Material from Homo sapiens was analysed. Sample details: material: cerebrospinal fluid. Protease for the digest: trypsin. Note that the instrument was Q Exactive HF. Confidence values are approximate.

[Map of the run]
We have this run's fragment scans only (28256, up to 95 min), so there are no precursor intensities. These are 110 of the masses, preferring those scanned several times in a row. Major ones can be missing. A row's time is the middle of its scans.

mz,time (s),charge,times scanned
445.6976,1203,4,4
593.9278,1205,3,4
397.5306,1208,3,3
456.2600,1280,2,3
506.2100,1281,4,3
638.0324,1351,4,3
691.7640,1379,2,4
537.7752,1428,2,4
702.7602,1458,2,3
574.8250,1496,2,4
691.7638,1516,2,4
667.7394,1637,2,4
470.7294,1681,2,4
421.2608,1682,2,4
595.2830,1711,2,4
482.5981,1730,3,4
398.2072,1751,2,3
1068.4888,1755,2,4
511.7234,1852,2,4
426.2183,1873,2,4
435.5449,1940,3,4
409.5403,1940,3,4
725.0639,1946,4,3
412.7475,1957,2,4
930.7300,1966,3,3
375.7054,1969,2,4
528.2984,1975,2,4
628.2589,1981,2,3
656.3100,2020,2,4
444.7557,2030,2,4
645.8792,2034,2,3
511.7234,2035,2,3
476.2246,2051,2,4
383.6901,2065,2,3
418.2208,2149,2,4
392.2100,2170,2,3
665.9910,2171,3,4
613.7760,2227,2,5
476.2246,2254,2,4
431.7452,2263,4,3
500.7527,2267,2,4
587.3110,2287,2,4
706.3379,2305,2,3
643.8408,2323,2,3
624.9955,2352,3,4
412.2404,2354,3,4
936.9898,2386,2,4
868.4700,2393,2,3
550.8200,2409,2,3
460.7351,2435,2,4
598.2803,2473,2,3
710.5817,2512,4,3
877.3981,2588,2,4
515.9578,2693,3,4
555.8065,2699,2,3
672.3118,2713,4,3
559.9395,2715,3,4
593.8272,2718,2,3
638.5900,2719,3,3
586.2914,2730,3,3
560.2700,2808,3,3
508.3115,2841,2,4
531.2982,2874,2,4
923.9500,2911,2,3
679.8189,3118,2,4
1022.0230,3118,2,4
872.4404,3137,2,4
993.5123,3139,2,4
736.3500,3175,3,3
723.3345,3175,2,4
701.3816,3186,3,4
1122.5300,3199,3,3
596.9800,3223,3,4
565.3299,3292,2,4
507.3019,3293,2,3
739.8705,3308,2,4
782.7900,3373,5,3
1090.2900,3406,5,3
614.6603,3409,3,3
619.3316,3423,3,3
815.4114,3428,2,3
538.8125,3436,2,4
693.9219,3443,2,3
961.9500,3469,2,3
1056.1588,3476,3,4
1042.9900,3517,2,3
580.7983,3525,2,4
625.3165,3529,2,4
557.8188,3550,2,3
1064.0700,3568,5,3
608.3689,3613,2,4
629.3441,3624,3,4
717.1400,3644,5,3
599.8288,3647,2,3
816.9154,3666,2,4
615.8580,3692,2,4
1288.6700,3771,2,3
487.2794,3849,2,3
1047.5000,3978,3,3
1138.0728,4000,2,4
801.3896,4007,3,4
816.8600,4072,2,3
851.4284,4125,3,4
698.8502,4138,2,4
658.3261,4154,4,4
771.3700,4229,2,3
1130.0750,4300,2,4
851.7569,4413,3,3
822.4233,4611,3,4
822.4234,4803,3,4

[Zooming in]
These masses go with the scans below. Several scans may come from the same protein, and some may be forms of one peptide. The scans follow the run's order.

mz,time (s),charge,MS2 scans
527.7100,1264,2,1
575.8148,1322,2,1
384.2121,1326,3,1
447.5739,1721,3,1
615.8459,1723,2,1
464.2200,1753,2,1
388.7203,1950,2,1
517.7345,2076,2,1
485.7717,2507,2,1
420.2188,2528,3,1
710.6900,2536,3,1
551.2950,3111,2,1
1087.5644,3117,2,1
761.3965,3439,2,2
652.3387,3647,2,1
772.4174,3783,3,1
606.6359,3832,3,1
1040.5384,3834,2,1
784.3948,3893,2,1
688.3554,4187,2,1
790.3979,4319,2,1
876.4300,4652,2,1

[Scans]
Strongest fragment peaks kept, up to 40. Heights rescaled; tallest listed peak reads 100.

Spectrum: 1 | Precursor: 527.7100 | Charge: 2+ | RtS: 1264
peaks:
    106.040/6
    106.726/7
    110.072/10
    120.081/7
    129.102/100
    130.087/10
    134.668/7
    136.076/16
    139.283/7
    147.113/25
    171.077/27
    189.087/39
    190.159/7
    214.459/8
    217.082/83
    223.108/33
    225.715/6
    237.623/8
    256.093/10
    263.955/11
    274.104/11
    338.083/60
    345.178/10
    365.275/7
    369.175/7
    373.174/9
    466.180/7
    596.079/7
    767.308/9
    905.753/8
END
Identified fragments:
m/z 338.083: y2
m/z 466.180: y3
m/z 767.308: y6
m/z 217.082: b2
m/z 189.087: a2
m/z 256.093: DAS-H2O internal
m/z 274.104: DAS internal
m/z 373.174: ASDV internal
Suggested sequence: TDASDVKPC[+119.0041] (low, 40%)
Protein: Beta-2-glycoprotein 1 (APOH, P02749), if the peptide is right

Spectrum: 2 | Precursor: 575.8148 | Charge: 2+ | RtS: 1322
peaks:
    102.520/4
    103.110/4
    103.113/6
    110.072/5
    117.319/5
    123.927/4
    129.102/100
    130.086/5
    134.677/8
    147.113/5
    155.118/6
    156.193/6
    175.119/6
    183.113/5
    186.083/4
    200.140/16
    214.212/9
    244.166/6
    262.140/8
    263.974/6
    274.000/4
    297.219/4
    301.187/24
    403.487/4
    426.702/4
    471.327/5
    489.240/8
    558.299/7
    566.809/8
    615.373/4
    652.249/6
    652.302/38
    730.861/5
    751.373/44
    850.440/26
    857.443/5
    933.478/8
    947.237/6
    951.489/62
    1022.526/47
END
Identified fragments:
m/z 175.119: y1
m/z 489.240: y4
m/z 652.302: y5
m/z 751.373: y6
m/z 850.440: y7
m/z 951.489: y8
m/z 1022.526: y9
m/z 200.140: b2
m/z 301.187: b3
m/z 933.478: y8-H2O
m/z 183.113: b2-NH3
m/z 566.809: precursor-H2O^2
Suggested sequence: KATVVYQGER (very high, 99%)
Protein: Beta-2-glycoprotein 1 (APOH, P02749)

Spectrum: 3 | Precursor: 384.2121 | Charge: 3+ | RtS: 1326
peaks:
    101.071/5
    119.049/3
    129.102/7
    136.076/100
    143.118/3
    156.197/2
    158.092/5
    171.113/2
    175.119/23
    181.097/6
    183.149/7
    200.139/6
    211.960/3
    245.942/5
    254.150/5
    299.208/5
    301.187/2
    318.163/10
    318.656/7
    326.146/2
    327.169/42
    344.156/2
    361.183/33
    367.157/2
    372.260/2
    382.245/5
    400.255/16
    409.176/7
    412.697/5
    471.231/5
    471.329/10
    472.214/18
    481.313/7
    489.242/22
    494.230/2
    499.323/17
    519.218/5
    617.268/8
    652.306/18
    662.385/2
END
Same neutral mass as scan 2, in a different charge state and at about the same time. Shared peaks include scan 2's b2, b3, y1, y4 and y5.
Identified fragments:
m/z 175.119: y1
m/z 361.183: y3
m/z 181.097: y3^2
m/z 489.242: y4
m/z 652.306: y5
m/z 200.139: b2
m/z 301.187: b3
m/z 400.255: b4
m/z 499.323: b5
m/z 662.385: b6
m/z 158.092: y1-NH3
m/z 344.156: y3-NH3
m/z 471.231: y4-H2O
m/z 472.214: y4-NH3
m/z 382.245: b4-H2O
m/z 481.313: b5-H2O
m/z 372.260: a4
m/z 471.329: a5
m/z 101.071: imm. Q
m/z 136.076: imm. Y
Suggested sequence: KATVVYQGER (very high, 99%)
Protein: Beta-2-glycoprotein 1 (APOH, P02749)

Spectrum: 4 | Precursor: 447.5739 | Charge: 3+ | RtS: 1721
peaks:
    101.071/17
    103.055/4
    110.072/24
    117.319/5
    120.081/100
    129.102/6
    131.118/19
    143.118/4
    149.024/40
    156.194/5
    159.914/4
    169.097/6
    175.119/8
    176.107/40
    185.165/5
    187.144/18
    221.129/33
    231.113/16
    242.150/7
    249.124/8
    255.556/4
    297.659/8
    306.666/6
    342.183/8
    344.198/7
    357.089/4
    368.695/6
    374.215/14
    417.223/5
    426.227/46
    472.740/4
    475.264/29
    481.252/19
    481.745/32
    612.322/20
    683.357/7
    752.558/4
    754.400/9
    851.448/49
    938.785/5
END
Identified fragments:
m/z 175.119: y1
m/z 374.215: y4
m/z 475.264: y5
m/z 612.322: y6
m/z 306.666: y6^2
m/z 683.357: y7
m/z 342.183: y7^2
m/z 754.400: y8
m/z 851.448: y9
m/z 426.227: y9^2
m/z 249.124: b2
m/z 297.659: y6-H2O^2
m/z 368.695: y8-H2O^2
m/z 417.223: y9-H2O^2
m/z 481.252: y10-H2O^2
m/z 481.745: y10-NH3^2
m/z 231.113: b2-H2O
m/z 344.198: b3-H2O
m/z 221.129: a2
m/z 169.097: PA internal
m/z 242.150: LQ internal
m/z 101.071: imm. Q
m/z 110.072: imm. H
m/z 120.081: imm. F
Suggested sequence: FTLQPAAHTGAAR (very high, 99%)
Protein: Interleukin-1 receptor type 2 (IL1R2, P27930)

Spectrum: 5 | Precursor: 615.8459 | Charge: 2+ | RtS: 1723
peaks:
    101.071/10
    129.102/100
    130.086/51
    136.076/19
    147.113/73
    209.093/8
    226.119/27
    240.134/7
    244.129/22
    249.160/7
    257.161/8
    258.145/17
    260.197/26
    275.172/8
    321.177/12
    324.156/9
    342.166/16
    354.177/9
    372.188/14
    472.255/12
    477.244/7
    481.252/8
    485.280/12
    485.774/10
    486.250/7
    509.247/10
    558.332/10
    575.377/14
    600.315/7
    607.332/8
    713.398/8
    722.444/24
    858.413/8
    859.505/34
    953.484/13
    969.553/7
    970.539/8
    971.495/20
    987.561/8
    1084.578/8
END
Identified fragments:
m/z 147.113: y1
m/z 260.197: y2
m/z 575.377: y5
m/z 722.444: y6
m/z 859.505: y7
m/z 987.561: y8
m/z 558.332: y9^2
m/z 244.129: b2
m/z 372.188: b3
m/z 509.247: b4
m/z 858.413: b7
m/z 971.495: b8
m/z 486.250: b8^2
m/z 1084.578: b9
m/z 129.102: y1-H2O
m/z 130.086: y1-NH3
m/z 969.553: y8-H2O
m/z 970.539: y8-NH3
m/z 485.280: y8-H2O^2
m/z 485.774: y8-NH3^2
m/z 226.119: b2-H2O
m/z 354.177: b3-H2O
m/z 953.484: b8-H2O
m/z 477.244: b8-H2O^2
m/z 481.252: a4
m/z 607.332: precursor-NH3^2
m/z 257.161: KQ internal
m/z 101.071: imm. Q
Suggested sequence: DKQHFTTLIK (very high, 99%)
Protein: Chitinase-3-like protein 1 (CHI3L1, P36222)

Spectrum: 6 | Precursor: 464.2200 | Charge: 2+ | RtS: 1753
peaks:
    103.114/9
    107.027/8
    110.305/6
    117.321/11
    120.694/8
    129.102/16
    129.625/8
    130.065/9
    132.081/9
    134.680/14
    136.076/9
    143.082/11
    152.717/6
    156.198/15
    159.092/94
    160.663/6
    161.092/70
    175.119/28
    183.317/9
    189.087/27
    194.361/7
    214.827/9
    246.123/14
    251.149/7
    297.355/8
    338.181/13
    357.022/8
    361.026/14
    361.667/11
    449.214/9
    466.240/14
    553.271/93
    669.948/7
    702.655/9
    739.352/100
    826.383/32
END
Identified fragments:
m/z 175.119: y1
m/z 338.181: y2
m/z 466.240: y3
m/z 553.271: y4
m/z 739.352: y5
m/z 826.383: y6
m/z 189.087: b2
m/z 449.214: y3-NH3
m/z 361.667: y5-NH3^2
m/z 161.092: a2
m/z 136.076: imm. Y
m/z 159.092: imm. W
Suggested sequence: TSWSQYR (very high, 99%)
Protein: Chitinase-3-like protein 1 (CHI3L1, P36222)

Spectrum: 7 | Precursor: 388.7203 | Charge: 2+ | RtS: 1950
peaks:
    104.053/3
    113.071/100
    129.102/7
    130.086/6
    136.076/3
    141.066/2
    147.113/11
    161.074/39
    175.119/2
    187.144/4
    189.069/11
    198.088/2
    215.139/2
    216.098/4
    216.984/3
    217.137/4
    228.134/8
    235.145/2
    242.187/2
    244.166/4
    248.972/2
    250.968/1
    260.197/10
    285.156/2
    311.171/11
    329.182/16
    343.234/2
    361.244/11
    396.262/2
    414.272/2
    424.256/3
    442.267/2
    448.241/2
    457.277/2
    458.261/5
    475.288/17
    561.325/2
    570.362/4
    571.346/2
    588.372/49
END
Identified fragments:
m/z 147.113: y1
m/z 260.197: y2
m/z 361.244: y3
m/z 475.288: y4
m/z 588.372: y5
m/z 189.069: b2
m/z 129.102: y1-H2O
m/z 130.086: y1-NH3
m/z 242.187: y2-H2O
m/z 343.234: y3-H2O
m/z 457.277: y4-H2O
m/z 458.261: y4-NH3
m/z 570.362: y5-H2O
m/z 571.346: y5-NH3
m/z 161.074: a2
m/z 187.144: TL-CO internal
m/z 198.088: NT-H2O internal
m/z 215.139: TL internal
m/z 216.098: NT internal
m/z 228.134: LN internal
m/z 311.171: LNT-H2O internal
m/z 329.182: LNT internal
m/z 442.267: LNTL internal
m/z 104.053: imm. M
Suggested sequence: GMLNTLK (very high, 99%)
Protein: Chitinase-3-like protein 1 (CHI3L1, P36222)

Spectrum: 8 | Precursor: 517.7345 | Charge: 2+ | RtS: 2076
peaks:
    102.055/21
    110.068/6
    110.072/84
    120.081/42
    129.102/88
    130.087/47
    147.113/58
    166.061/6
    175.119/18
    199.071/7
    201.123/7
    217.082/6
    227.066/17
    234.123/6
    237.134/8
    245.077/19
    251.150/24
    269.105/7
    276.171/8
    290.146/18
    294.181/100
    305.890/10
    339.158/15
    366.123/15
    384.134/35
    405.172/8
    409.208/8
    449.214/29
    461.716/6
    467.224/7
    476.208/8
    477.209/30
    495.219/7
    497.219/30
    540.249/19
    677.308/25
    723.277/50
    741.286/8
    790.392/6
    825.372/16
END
Identified fragments:
m/z 147.113: y1
m/z 294.181: y2
m/z 409.208: y3
m/z 540.249: y4
m/z 677.308: y5
m/z 339.158: y5^2
m/z 790.392: y6
m/z 245.077: b2
m/z 495.219: b4
m/z 741.286: b6
m/z 129.102: y1-H2O
m/z 130.087: y1-NH3
m/z 276.171: y2-H2O
m/z 227.066: b2-H2O
m/z 477.209: b4-H2O
m/z 723.277: b6-H2O
m/z 102.055: a1
m/z 217.082: a2
m/z 467.224: a4
m/z 251.150: LH internal
m/z 269.105: HM internal
m/z 384.134: HMD internal
m/z 497.219: DLHM internal
m/z 110.072: imm. H
m/z 120.081: imm. F
Suggested sequence: EDLHMDFK (very high, 99%)
Protein: Interleukin-1 receptor type 2 (IL1R2, P27930)

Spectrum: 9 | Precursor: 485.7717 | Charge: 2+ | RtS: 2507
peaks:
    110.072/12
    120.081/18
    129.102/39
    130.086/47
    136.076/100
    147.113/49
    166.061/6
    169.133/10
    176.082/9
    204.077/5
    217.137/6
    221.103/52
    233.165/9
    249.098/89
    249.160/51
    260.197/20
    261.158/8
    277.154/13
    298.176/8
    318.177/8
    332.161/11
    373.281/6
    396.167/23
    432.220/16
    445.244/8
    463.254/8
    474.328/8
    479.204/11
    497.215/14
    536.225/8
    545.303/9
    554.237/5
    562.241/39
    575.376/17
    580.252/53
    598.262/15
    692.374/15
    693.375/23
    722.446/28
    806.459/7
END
Against scan 5, the neutral mass is about 260.15 Da lighter. The peaks in common include that scan's y1, y2, y5 and y6. Moved by the same mass: that scan's b4 to 249.098 (b2 here), b7 to 598.262 (b5 here).
Identified fragments:
m/z 147.113: y1
m/z 260.197: y2
m/z 373.281: y3
m/z 474.328: y4
m/z 575.376: y5
m/z 722.446: y6
m/z 249.098: b2
m/z 396.167: b3
m/z 497.215: b4
m/z 598.262: b5
m/z 129.102: y1-H2O
m/z 130.086: y1-NH3
m/z 479.204: b4-H2O
m/z 580.252: b5-H2O
m/z 221.103: a2
m/z 463.254: FTTL internal
m/z 110.072: imm. H
m/z 120.081: imm. F
Suggested sequence: [-17.0265]-QHFTTLIK (very high, 99%)
Protein: Chitinase-3-like protein 1 (CHI3L1, P36222)

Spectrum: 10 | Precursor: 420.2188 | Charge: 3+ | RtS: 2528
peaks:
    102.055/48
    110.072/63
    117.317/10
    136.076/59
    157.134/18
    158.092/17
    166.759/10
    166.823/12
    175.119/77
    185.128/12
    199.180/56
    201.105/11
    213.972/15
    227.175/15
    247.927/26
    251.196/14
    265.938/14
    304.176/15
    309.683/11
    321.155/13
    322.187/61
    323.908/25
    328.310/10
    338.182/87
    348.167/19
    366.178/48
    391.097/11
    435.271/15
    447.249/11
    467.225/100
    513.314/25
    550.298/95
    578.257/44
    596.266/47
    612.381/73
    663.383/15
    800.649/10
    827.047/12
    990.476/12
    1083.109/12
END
Identified fragments:
m/z 175.119: y1
m/z 338.182: y2
m/z 467.225: y3
m/z 596.266: y4
m/z 185.128: b2
m/z 322.187: b3
m/z 435.271: b4
m/z 550.298: b5
m/z 663.383: b6
m/z 158.092: y1-NH3
m/z 321.155: y2-NH3
m/z 578.257: y4-H2O
m/z 304.176: b3-H2O
m/z 157.134: a2
m/z 366.178: HLD internal
m/z 102.055: imm. E
m/z 110.072: imm. H
m/z 136.076: imm. Y
Suggested sequence: AIHLDLEEYR (very high, 99%)
Protein: Beta-Ala-His dipeptidase (CNDP1, Q96KN2)

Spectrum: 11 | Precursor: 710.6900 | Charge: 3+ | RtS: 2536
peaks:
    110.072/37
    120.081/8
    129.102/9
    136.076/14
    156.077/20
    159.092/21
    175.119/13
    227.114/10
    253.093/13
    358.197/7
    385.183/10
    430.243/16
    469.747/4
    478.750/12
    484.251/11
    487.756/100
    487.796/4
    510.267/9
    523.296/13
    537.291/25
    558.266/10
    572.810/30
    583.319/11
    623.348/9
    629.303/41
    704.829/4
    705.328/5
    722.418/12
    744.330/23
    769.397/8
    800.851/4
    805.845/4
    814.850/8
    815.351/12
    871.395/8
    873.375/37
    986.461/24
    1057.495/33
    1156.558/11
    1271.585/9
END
Identified fragments:
m/z 175.119: y1
m/z 558.266: y4
m/z 629.303: y5
m/z 744.330: y6
m/z 873.375: y7
m/z 986.461: y8
m/z 1057.495: y9
m/z 1156.558: y10
m/z 1271.585: y11
m/z 704.829: y12^2
m/z 510.267: b5
m/z 623.348: b6
m/z 722.418: b7
m/z 430.243: b8^2
m/z 487.756: b9^2
m/z 537.291: b10^2
m/z 572.810: b11^2
m/z 478.750: b9-H2O^2
m/z 253.093: HD internal
m/z 110.072: imm. H
m/z 136.076: imm. Y
m/z 705.328: y12^2 isotope
Suggested sequence: GTTHLLVHDVALEDAGYYR (very high, 99%)
Protein: Interleukin-1 receptor type 2 (IL1R2, P27930)

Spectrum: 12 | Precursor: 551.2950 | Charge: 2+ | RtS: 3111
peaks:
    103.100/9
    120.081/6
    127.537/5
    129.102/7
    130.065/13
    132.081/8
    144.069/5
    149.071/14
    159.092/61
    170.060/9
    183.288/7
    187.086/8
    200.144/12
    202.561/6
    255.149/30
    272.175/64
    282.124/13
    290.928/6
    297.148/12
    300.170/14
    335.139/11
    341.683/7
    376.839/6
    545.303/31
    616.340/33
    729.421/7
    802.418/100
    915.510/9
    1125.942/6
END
Identified fragments:
m/z 272.175: y2
m/z 545.303: y5
m/z 616.340: y6
m/z 802.418: y7
m/z 915.510: y8
m/z 300.170: b2
m/z 255.149: y2-NH3
m/z 159.092: imm. W
Suggested sequence: WLWASVSPR (very high, 99%)
Protein: Interleukin-1 receptor type 2 (IL1R2, P27930)

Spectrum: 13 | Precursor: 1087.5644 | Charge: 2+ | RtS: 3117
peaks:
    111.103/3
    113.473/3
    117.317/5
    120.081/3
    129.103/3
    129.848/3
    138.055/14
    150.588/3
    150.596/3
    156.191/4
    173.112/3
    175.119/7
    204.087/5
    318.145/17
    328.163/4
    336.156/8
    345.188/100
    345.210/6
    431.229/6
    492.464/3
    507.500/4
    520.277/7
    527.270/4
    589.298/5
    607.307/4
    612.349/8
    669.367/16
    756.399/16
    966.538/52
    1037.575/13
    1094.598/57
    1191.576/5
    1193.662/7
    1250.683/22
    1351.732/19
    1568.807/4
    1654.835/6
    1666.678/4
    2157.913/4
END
Identified fragments:
m/z 175.119: y1
m/z 345.188: y3
m/z 612.349: y6
m/z 669.367: y7
m/z 756.399: y8
m/z 966.538: y10
m/z 1037.575: y11
m/z 1094.598: y12
m/z 1193.662: y13
m/z 1250.683: y14
m/z 1351.732: y15
m/z 1654.835: y18
m/z 336.156: b3
m/z 520.277: b5
m/z 607.307: b6
m/z 328.163: y3-NH3
m/z 318.145: b3-H2O
m/z 431.229: b4-H2O
m/z 589.298: b6-H2O
m/z 120.081: imm. F
Suggested sequence: SFTLASSETGVGAPISGPGIP[+15.9949]GR (moderate, 75%)
Protein: Chitinase-3-like protein 1 (CHI3L1, P36222), if the peptide is right

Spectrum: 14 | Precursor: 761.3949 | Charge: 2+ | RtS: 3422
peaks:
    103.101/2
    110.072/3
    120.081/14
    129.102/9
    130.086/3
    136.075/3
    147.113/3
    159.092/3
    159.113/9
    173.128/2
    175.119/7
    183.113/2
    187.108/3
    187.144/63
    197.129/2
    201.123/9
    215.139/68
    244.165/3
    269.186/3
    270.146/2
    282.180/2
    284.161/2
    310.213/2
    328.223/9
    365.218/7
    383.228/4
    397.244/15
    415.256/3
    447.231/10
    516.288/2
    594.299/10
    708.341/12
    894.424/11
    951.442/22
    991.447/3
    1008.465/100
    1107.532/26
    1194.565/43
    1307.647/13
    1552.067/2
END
Identified fragments:
m/z 175.119: y1
m/z 447.231: y4
m/z 594.299: y5
m/z 708.341: y6
m/z 894.424: y7
m/z 951.442: y8
m/z 1008.465: y9
m/z 1107.532: y10
m/z 1194.565: y11
m/z 1307.647: y12
m/z 215.139: b2
m/z 328.223: b3
m/z 415.256: b4
m/z 197.129: b2-H2O
m/z 310.213: b3-H2O
m/z 397.244: b4-H2O
m/z 187.144: a2
m/z 159.113: SV-CO internal
m/z 173.128: LS-CO internal
m/z 183.113: LS-H2O internal
m/z 187.108: SV internal
m/z 201.123: LS internal
m/z 120.081: imm. F
m/z 159.092: imm. W
Suggested sequence: TLLSVGGWNFGSQR (very high, 99%)
Protein: Chitinase-3-like protein 1 (CHI3L1, P36222)

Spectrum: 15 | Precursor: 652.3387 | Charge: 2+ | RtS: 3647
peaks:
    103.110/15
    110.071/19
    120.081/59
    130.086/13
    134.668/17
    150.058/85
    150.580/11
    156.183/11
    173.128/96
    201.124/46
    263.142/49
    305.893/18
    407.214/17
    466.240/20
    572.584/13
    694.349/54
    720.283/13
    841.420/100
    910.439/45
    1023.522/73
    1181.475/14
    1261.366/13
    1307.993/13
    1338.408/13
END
Identified fragments:
m/z 150.058: y1
m/z 263.142: y2
m/z 201.124: b2
m/z 466.240: b4
m/z 694.349: b6
m/z 841.420: b7
m/z 1023.522: b9-H2O
m/z 173.128: a2
m/z 110.071: imm. H
m/z 120.081: imm. F
Suggested sequence: ISQHLDFISIM (very high, 99%)
Protein: Chitinase-3-like protein 1 (CHI3L1, P36222)

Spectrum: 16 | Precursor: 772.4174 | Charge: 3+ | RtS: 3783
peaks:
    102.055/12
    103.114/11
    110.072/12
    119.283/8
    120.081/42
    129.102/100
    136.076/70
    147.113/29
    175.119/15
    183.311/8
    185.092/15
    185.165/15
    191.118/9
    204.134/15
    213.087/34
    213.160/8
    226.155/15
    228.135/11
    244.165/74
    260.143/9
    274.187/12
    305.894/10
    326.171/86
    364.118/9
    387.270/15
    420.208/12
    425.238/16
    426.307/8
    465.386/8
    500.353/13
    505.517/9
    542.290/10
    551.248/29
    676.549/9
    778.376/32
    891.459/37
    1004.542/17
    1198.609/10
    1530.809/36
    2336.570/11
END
Identified fragments:
m/z 147.113: y1
m/z 204.134: y2
m/z 420.208: y4
m/z 551.248: y5
m/z 778.376: y7
m/z 891.459: y8
m/z 1004.542: y9
m/z 1530.809: y15
m/z 213.087: b2
m/z 326.171: b3
m/z 425.238: b4
m/z 1198.609: b12
m/z 129.102: y1-H2O
m/z 185.092: a2
m/z 185.165: LV-CO internal
m/z 213.160: LV internal
m/z 226.155: KP internal
m/z 228.135: IN internal
m/z 260.143: MK internal
m/z 102.055: imm. E
Suggested sequence: DPLVTMKPGTGTLIINIMSEGK (very high, 99%)
Protein: Neuronal cell adhesion molecule (NRCAM, Q92823)

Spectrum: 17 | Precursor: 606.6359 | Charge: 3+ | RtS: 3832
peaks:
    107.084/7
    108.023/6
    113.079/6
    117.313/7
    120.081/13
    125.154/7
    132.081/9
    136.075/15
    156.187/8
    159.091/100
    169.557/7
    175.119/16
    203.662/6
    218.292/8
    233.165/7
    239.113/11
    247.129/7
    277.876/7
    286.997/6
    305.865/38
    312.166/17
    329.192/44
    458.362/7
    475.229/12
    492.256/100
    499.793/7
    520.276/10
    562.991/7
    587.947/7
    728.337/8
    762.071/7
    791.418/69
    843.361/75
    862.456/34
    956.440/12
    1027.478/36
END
Identified fragments:
m/z 175.119: y1
m/z 329.192: y3
m/z 492.256: y4
m/z 791.418: y6
m/z 862.456: y7
m/z 239.113: b2
m/z 728.337: b7
m/z 843.361: b8
m/z 956.440: b9
m/z 1027.478: b10
m/z 312.166: y3-NH3
m/z 475.229: y4-NH3
m/z 120.081: imm. F
m/z 136.075: imm. Y
m/z 159.091: imm. W
Suggested sequence: THGFDGLDLAWLYPGR (very high, 99%)
Protein: Chitinase-3-like protein 1 (CHI3L1, P36222)

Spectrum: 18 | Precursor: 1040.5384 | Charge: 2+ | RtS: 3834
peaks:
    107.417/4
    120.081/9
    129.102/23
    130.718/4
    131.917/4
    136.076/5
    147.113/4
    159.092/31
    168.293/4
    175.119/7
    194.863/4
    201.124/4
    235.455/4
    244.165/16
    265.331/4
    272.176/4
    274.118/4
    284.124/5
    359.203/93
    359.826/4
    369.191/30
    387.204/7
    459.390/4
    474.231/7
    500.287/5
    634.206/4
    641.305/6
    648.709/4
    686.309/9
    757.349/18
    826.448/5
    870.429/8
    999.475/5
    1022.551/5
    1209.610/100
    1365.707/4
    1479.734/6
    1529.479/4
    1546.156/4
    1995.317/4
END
Identified fragments:
m/z 175.119: y1
m/z 359.203: y3
m/z 474.231: y4
m/z 686.309: y6
m/z 757.349: y7
m/z 870.429: y8
m/z 999.475: y9
m/z 1209.610: y11
m/z 1365.707: y13
m/z 1479.734: y14
m/z 201.124: b2
m/z 387.204: b3
m/z 500.287: b4
m/z 369.191: b3-H2O
m/z 274.118: SW internal
m/z 284.124: APD internal
m/z 159.092: imm. W
Suggested sequence: ISWLTNGVPIEIAPDDPSR (very high, 99%)
Protein: Neuronal cell adhesion molecule (NRCAM, Q92823)

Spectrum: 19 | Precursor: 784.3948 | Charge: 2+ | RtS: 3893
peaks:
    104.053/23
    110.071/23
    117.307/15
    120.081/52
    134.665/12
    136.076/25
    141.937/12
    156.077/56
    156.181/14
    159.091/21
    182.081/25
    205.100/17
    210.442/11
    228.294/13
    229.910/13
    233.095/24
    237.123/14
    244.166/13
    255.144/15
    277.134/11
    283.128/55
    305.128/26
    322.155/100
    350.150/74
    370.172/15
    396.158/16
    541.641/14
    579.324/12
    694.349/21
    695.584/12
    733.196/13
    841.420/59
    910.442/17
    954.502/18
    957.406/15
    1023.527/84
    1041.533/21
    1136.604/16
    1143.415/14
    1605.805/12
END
Identified fragments:
m/z 182.081: y1
m/z 283.128: y2
m/z 579.324: b5
m/z 694.349: b6
m/z 841.420: b7
m/z 954.502: b8
m/z 1041.533: b9
m/z 396.158: y3-H2O
m/z 1023.527: b9-H2O
m/z 1136.604: b10-H2O
m/z 205.100: MT-CO internal
m/z 233.095: MT internal
m/z 104.053: imm. M
m/z 110.071: imm. H
m/z 120.081: imm. F
m/z 136.076: imm. Y
Suggested sequence: ISQHLDFISIMTY (very high, 99%)
Protein: Chitinase-3-like protein 1 (CHI3L1, P36222)

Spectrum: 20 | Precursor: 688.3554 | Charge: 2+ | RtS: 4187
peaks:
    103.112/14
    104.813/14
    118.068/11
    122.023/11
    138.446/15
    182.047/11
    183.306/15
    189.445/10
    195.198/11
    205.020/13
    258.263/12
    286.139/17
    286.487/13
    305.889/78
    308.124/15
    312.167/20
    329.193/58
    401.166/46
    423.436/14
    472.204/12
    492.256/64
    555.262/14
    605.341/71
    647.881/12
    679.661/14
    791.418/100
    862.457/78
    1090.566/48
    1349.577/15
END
Relative to scan 17, the neutral mass is about 442.19 Da lighter. Shared peaks include that scan's y3, y4, y6 and y7. Shifted by that mass: that scan's b7 to 286.139 (b3 here), b8 to 401.166 (b4 here).
Identified fragments:
m/z 329.193: y3
m/z 492.256: y4
m/z 605.341: y5
m/z 791.418: y6
m/z 862.457: y7
m/z 1090.566: y9
m/z 286.139: b3
m/z 401.166: b4
m/z 312.167: y3-NH3
Suggested sequence: DGLDLAWLYPGR (very high, 99%)
Protein: Chitinase-3-like protein 1 (CHI3L1, P36222)

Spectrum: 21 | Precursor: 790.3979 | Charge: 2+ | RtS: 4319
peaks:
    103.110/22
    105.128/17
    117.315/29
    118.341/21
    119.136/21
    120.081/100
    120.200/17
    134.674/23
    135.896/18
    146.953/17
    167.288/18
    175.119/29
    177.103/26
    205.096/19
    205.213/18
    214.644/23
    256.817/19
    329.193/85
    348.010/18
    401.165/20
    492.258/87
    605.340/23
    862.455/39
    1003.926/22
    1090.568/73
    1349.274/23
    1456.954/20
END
Against scan 20, this peptide measures about 204.09 Da heavier. Shared peaks include scan 20's y3, y4, y5, y7 and y9.
Identified fragments:
m/z 175.119: y1
m/z 329.193: y3
m/z 492.258: y4
m/z 605.340: y5
m/z 862.455: y7
m/z 1090.568: y9
m/z 205.096: b2
m/z 177.103: a2
m/z 401.165: DGLD internal
m/z 120.081: imm. F
Suggested sequence: GFDGLDLAWLYPGR (very high, 99%)
Protein: Chitinase-3-like protein 1 (CHI3L1, P36222)

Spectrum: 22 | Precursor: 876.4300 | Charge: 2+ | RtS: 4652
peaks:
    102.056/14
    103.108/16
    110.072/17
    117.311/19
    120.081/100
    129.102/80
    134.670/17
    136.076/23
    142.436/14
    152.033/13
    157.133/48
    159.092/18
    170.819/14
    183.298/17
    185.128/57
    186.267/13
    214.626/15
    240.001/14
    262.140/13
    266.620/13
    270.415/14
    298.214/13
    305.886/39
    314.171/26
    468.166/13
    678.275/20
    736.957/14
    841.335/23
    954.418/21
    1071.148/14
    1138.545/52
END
Identified fragments:
m/z 262.140: y2
m/z 678.275: y5
m/z 841.335: y6
m/z 954.418: y7
m/z 1138.545: y9
m/z 185.128: b2
m/z 314.171: b3
m/z 129.102: y1-H2O
m/z 157.133: a2
m/z 298.214: LAL internal
m/z 102.056: imm. E
m/z 136.076: imm. Y
m/z 159.092: imm. W
Suggested sequence: ALEWLALIYWDDDK at M+1 (high, 90%)
Protein: Immunoglobulin heavy variable 2-5 (IGHV2-5, P01817)

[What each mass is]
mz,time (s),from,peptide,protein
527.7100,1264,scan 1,TDASDVKPC[+119.0041] (only a guess),"APOH, if the peptide is right"
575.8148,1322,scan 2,KATVVYQGER,APOH
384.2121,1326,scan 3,KATVVYQGER,APOH
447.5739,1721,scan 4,FTLQPAAHTGAAR,IL1R2
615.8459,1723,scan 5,DKQHFTTLIK,CHI3L1
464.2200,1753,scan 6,TSWSQYR,CHI3L1
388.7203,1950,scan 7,GMLNTLK,CHI3L1
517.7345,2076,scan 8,EDLHMDFK,IL1R2
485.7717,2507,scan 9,[-17.0265]-QHFTTLIK,CHI3L1
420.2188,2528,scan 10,AIHLDLEEYR,CNDP1
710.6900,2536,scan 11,GTTHLLVHDVALEDAGYYR,IL1R2
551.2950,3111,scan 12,WLWASVSPR,IL1R2
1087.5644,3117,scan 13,SFTLASSETGVGAPISGPGIP[+15.9949]GR (uncertain),"CHI3L1, if the peptide is right"
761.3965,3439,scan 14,TLLSVGGWNFGSQR,CHI3L1
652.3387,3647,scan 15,ISQHLDFISIM,CHI3L1
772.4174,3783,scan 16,DPLVTMKPGTGTLIINIMSEGK,NRCAM
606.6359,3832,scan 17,THGFDGLDLAWLYPGR,CHI3L1
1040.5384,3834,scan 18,ISWLTNGVPIEIAPDDPSR,NRCAM
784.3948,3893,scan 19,ISQHLDFISIMTY,CHI3L1
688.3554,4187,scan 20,DGLDLAWLYPGR,CHI3L1
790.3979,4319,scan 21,GFDGLDLAWLYPGR,CHI3L1
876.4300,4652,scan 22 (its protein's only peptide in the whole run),ALEWLALIYWDDDK at M+1,IGHV2-5 (rests on one peptide)

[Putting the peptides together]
- Scans 4, 8, 11 and 12: 4 peptides of Interleukin-1 receptor type 2 (IL1R2, P27930). These scans cover residues 14-26, 56-64, 188-206 and 318-325 of its 398 residues.
- Scans 5, 6, 7, 9, 14, 15, 17, 19, 20 and 21: 10 peptides of Chitinase-3-like protein 1 (CHI3L1, P36222). These scans cover residues 29-35, 78-84, 92-105, 129-144, 146-155 and 194-206 of its 383 residues. Scan 13 may belong here too.
- Scans 16 and 18: 2 peptides of Neuronal cell adhesion molecule (NRCAM, Q92823). These scans cover residues 92-113 and 392-410 of its 1304 residues.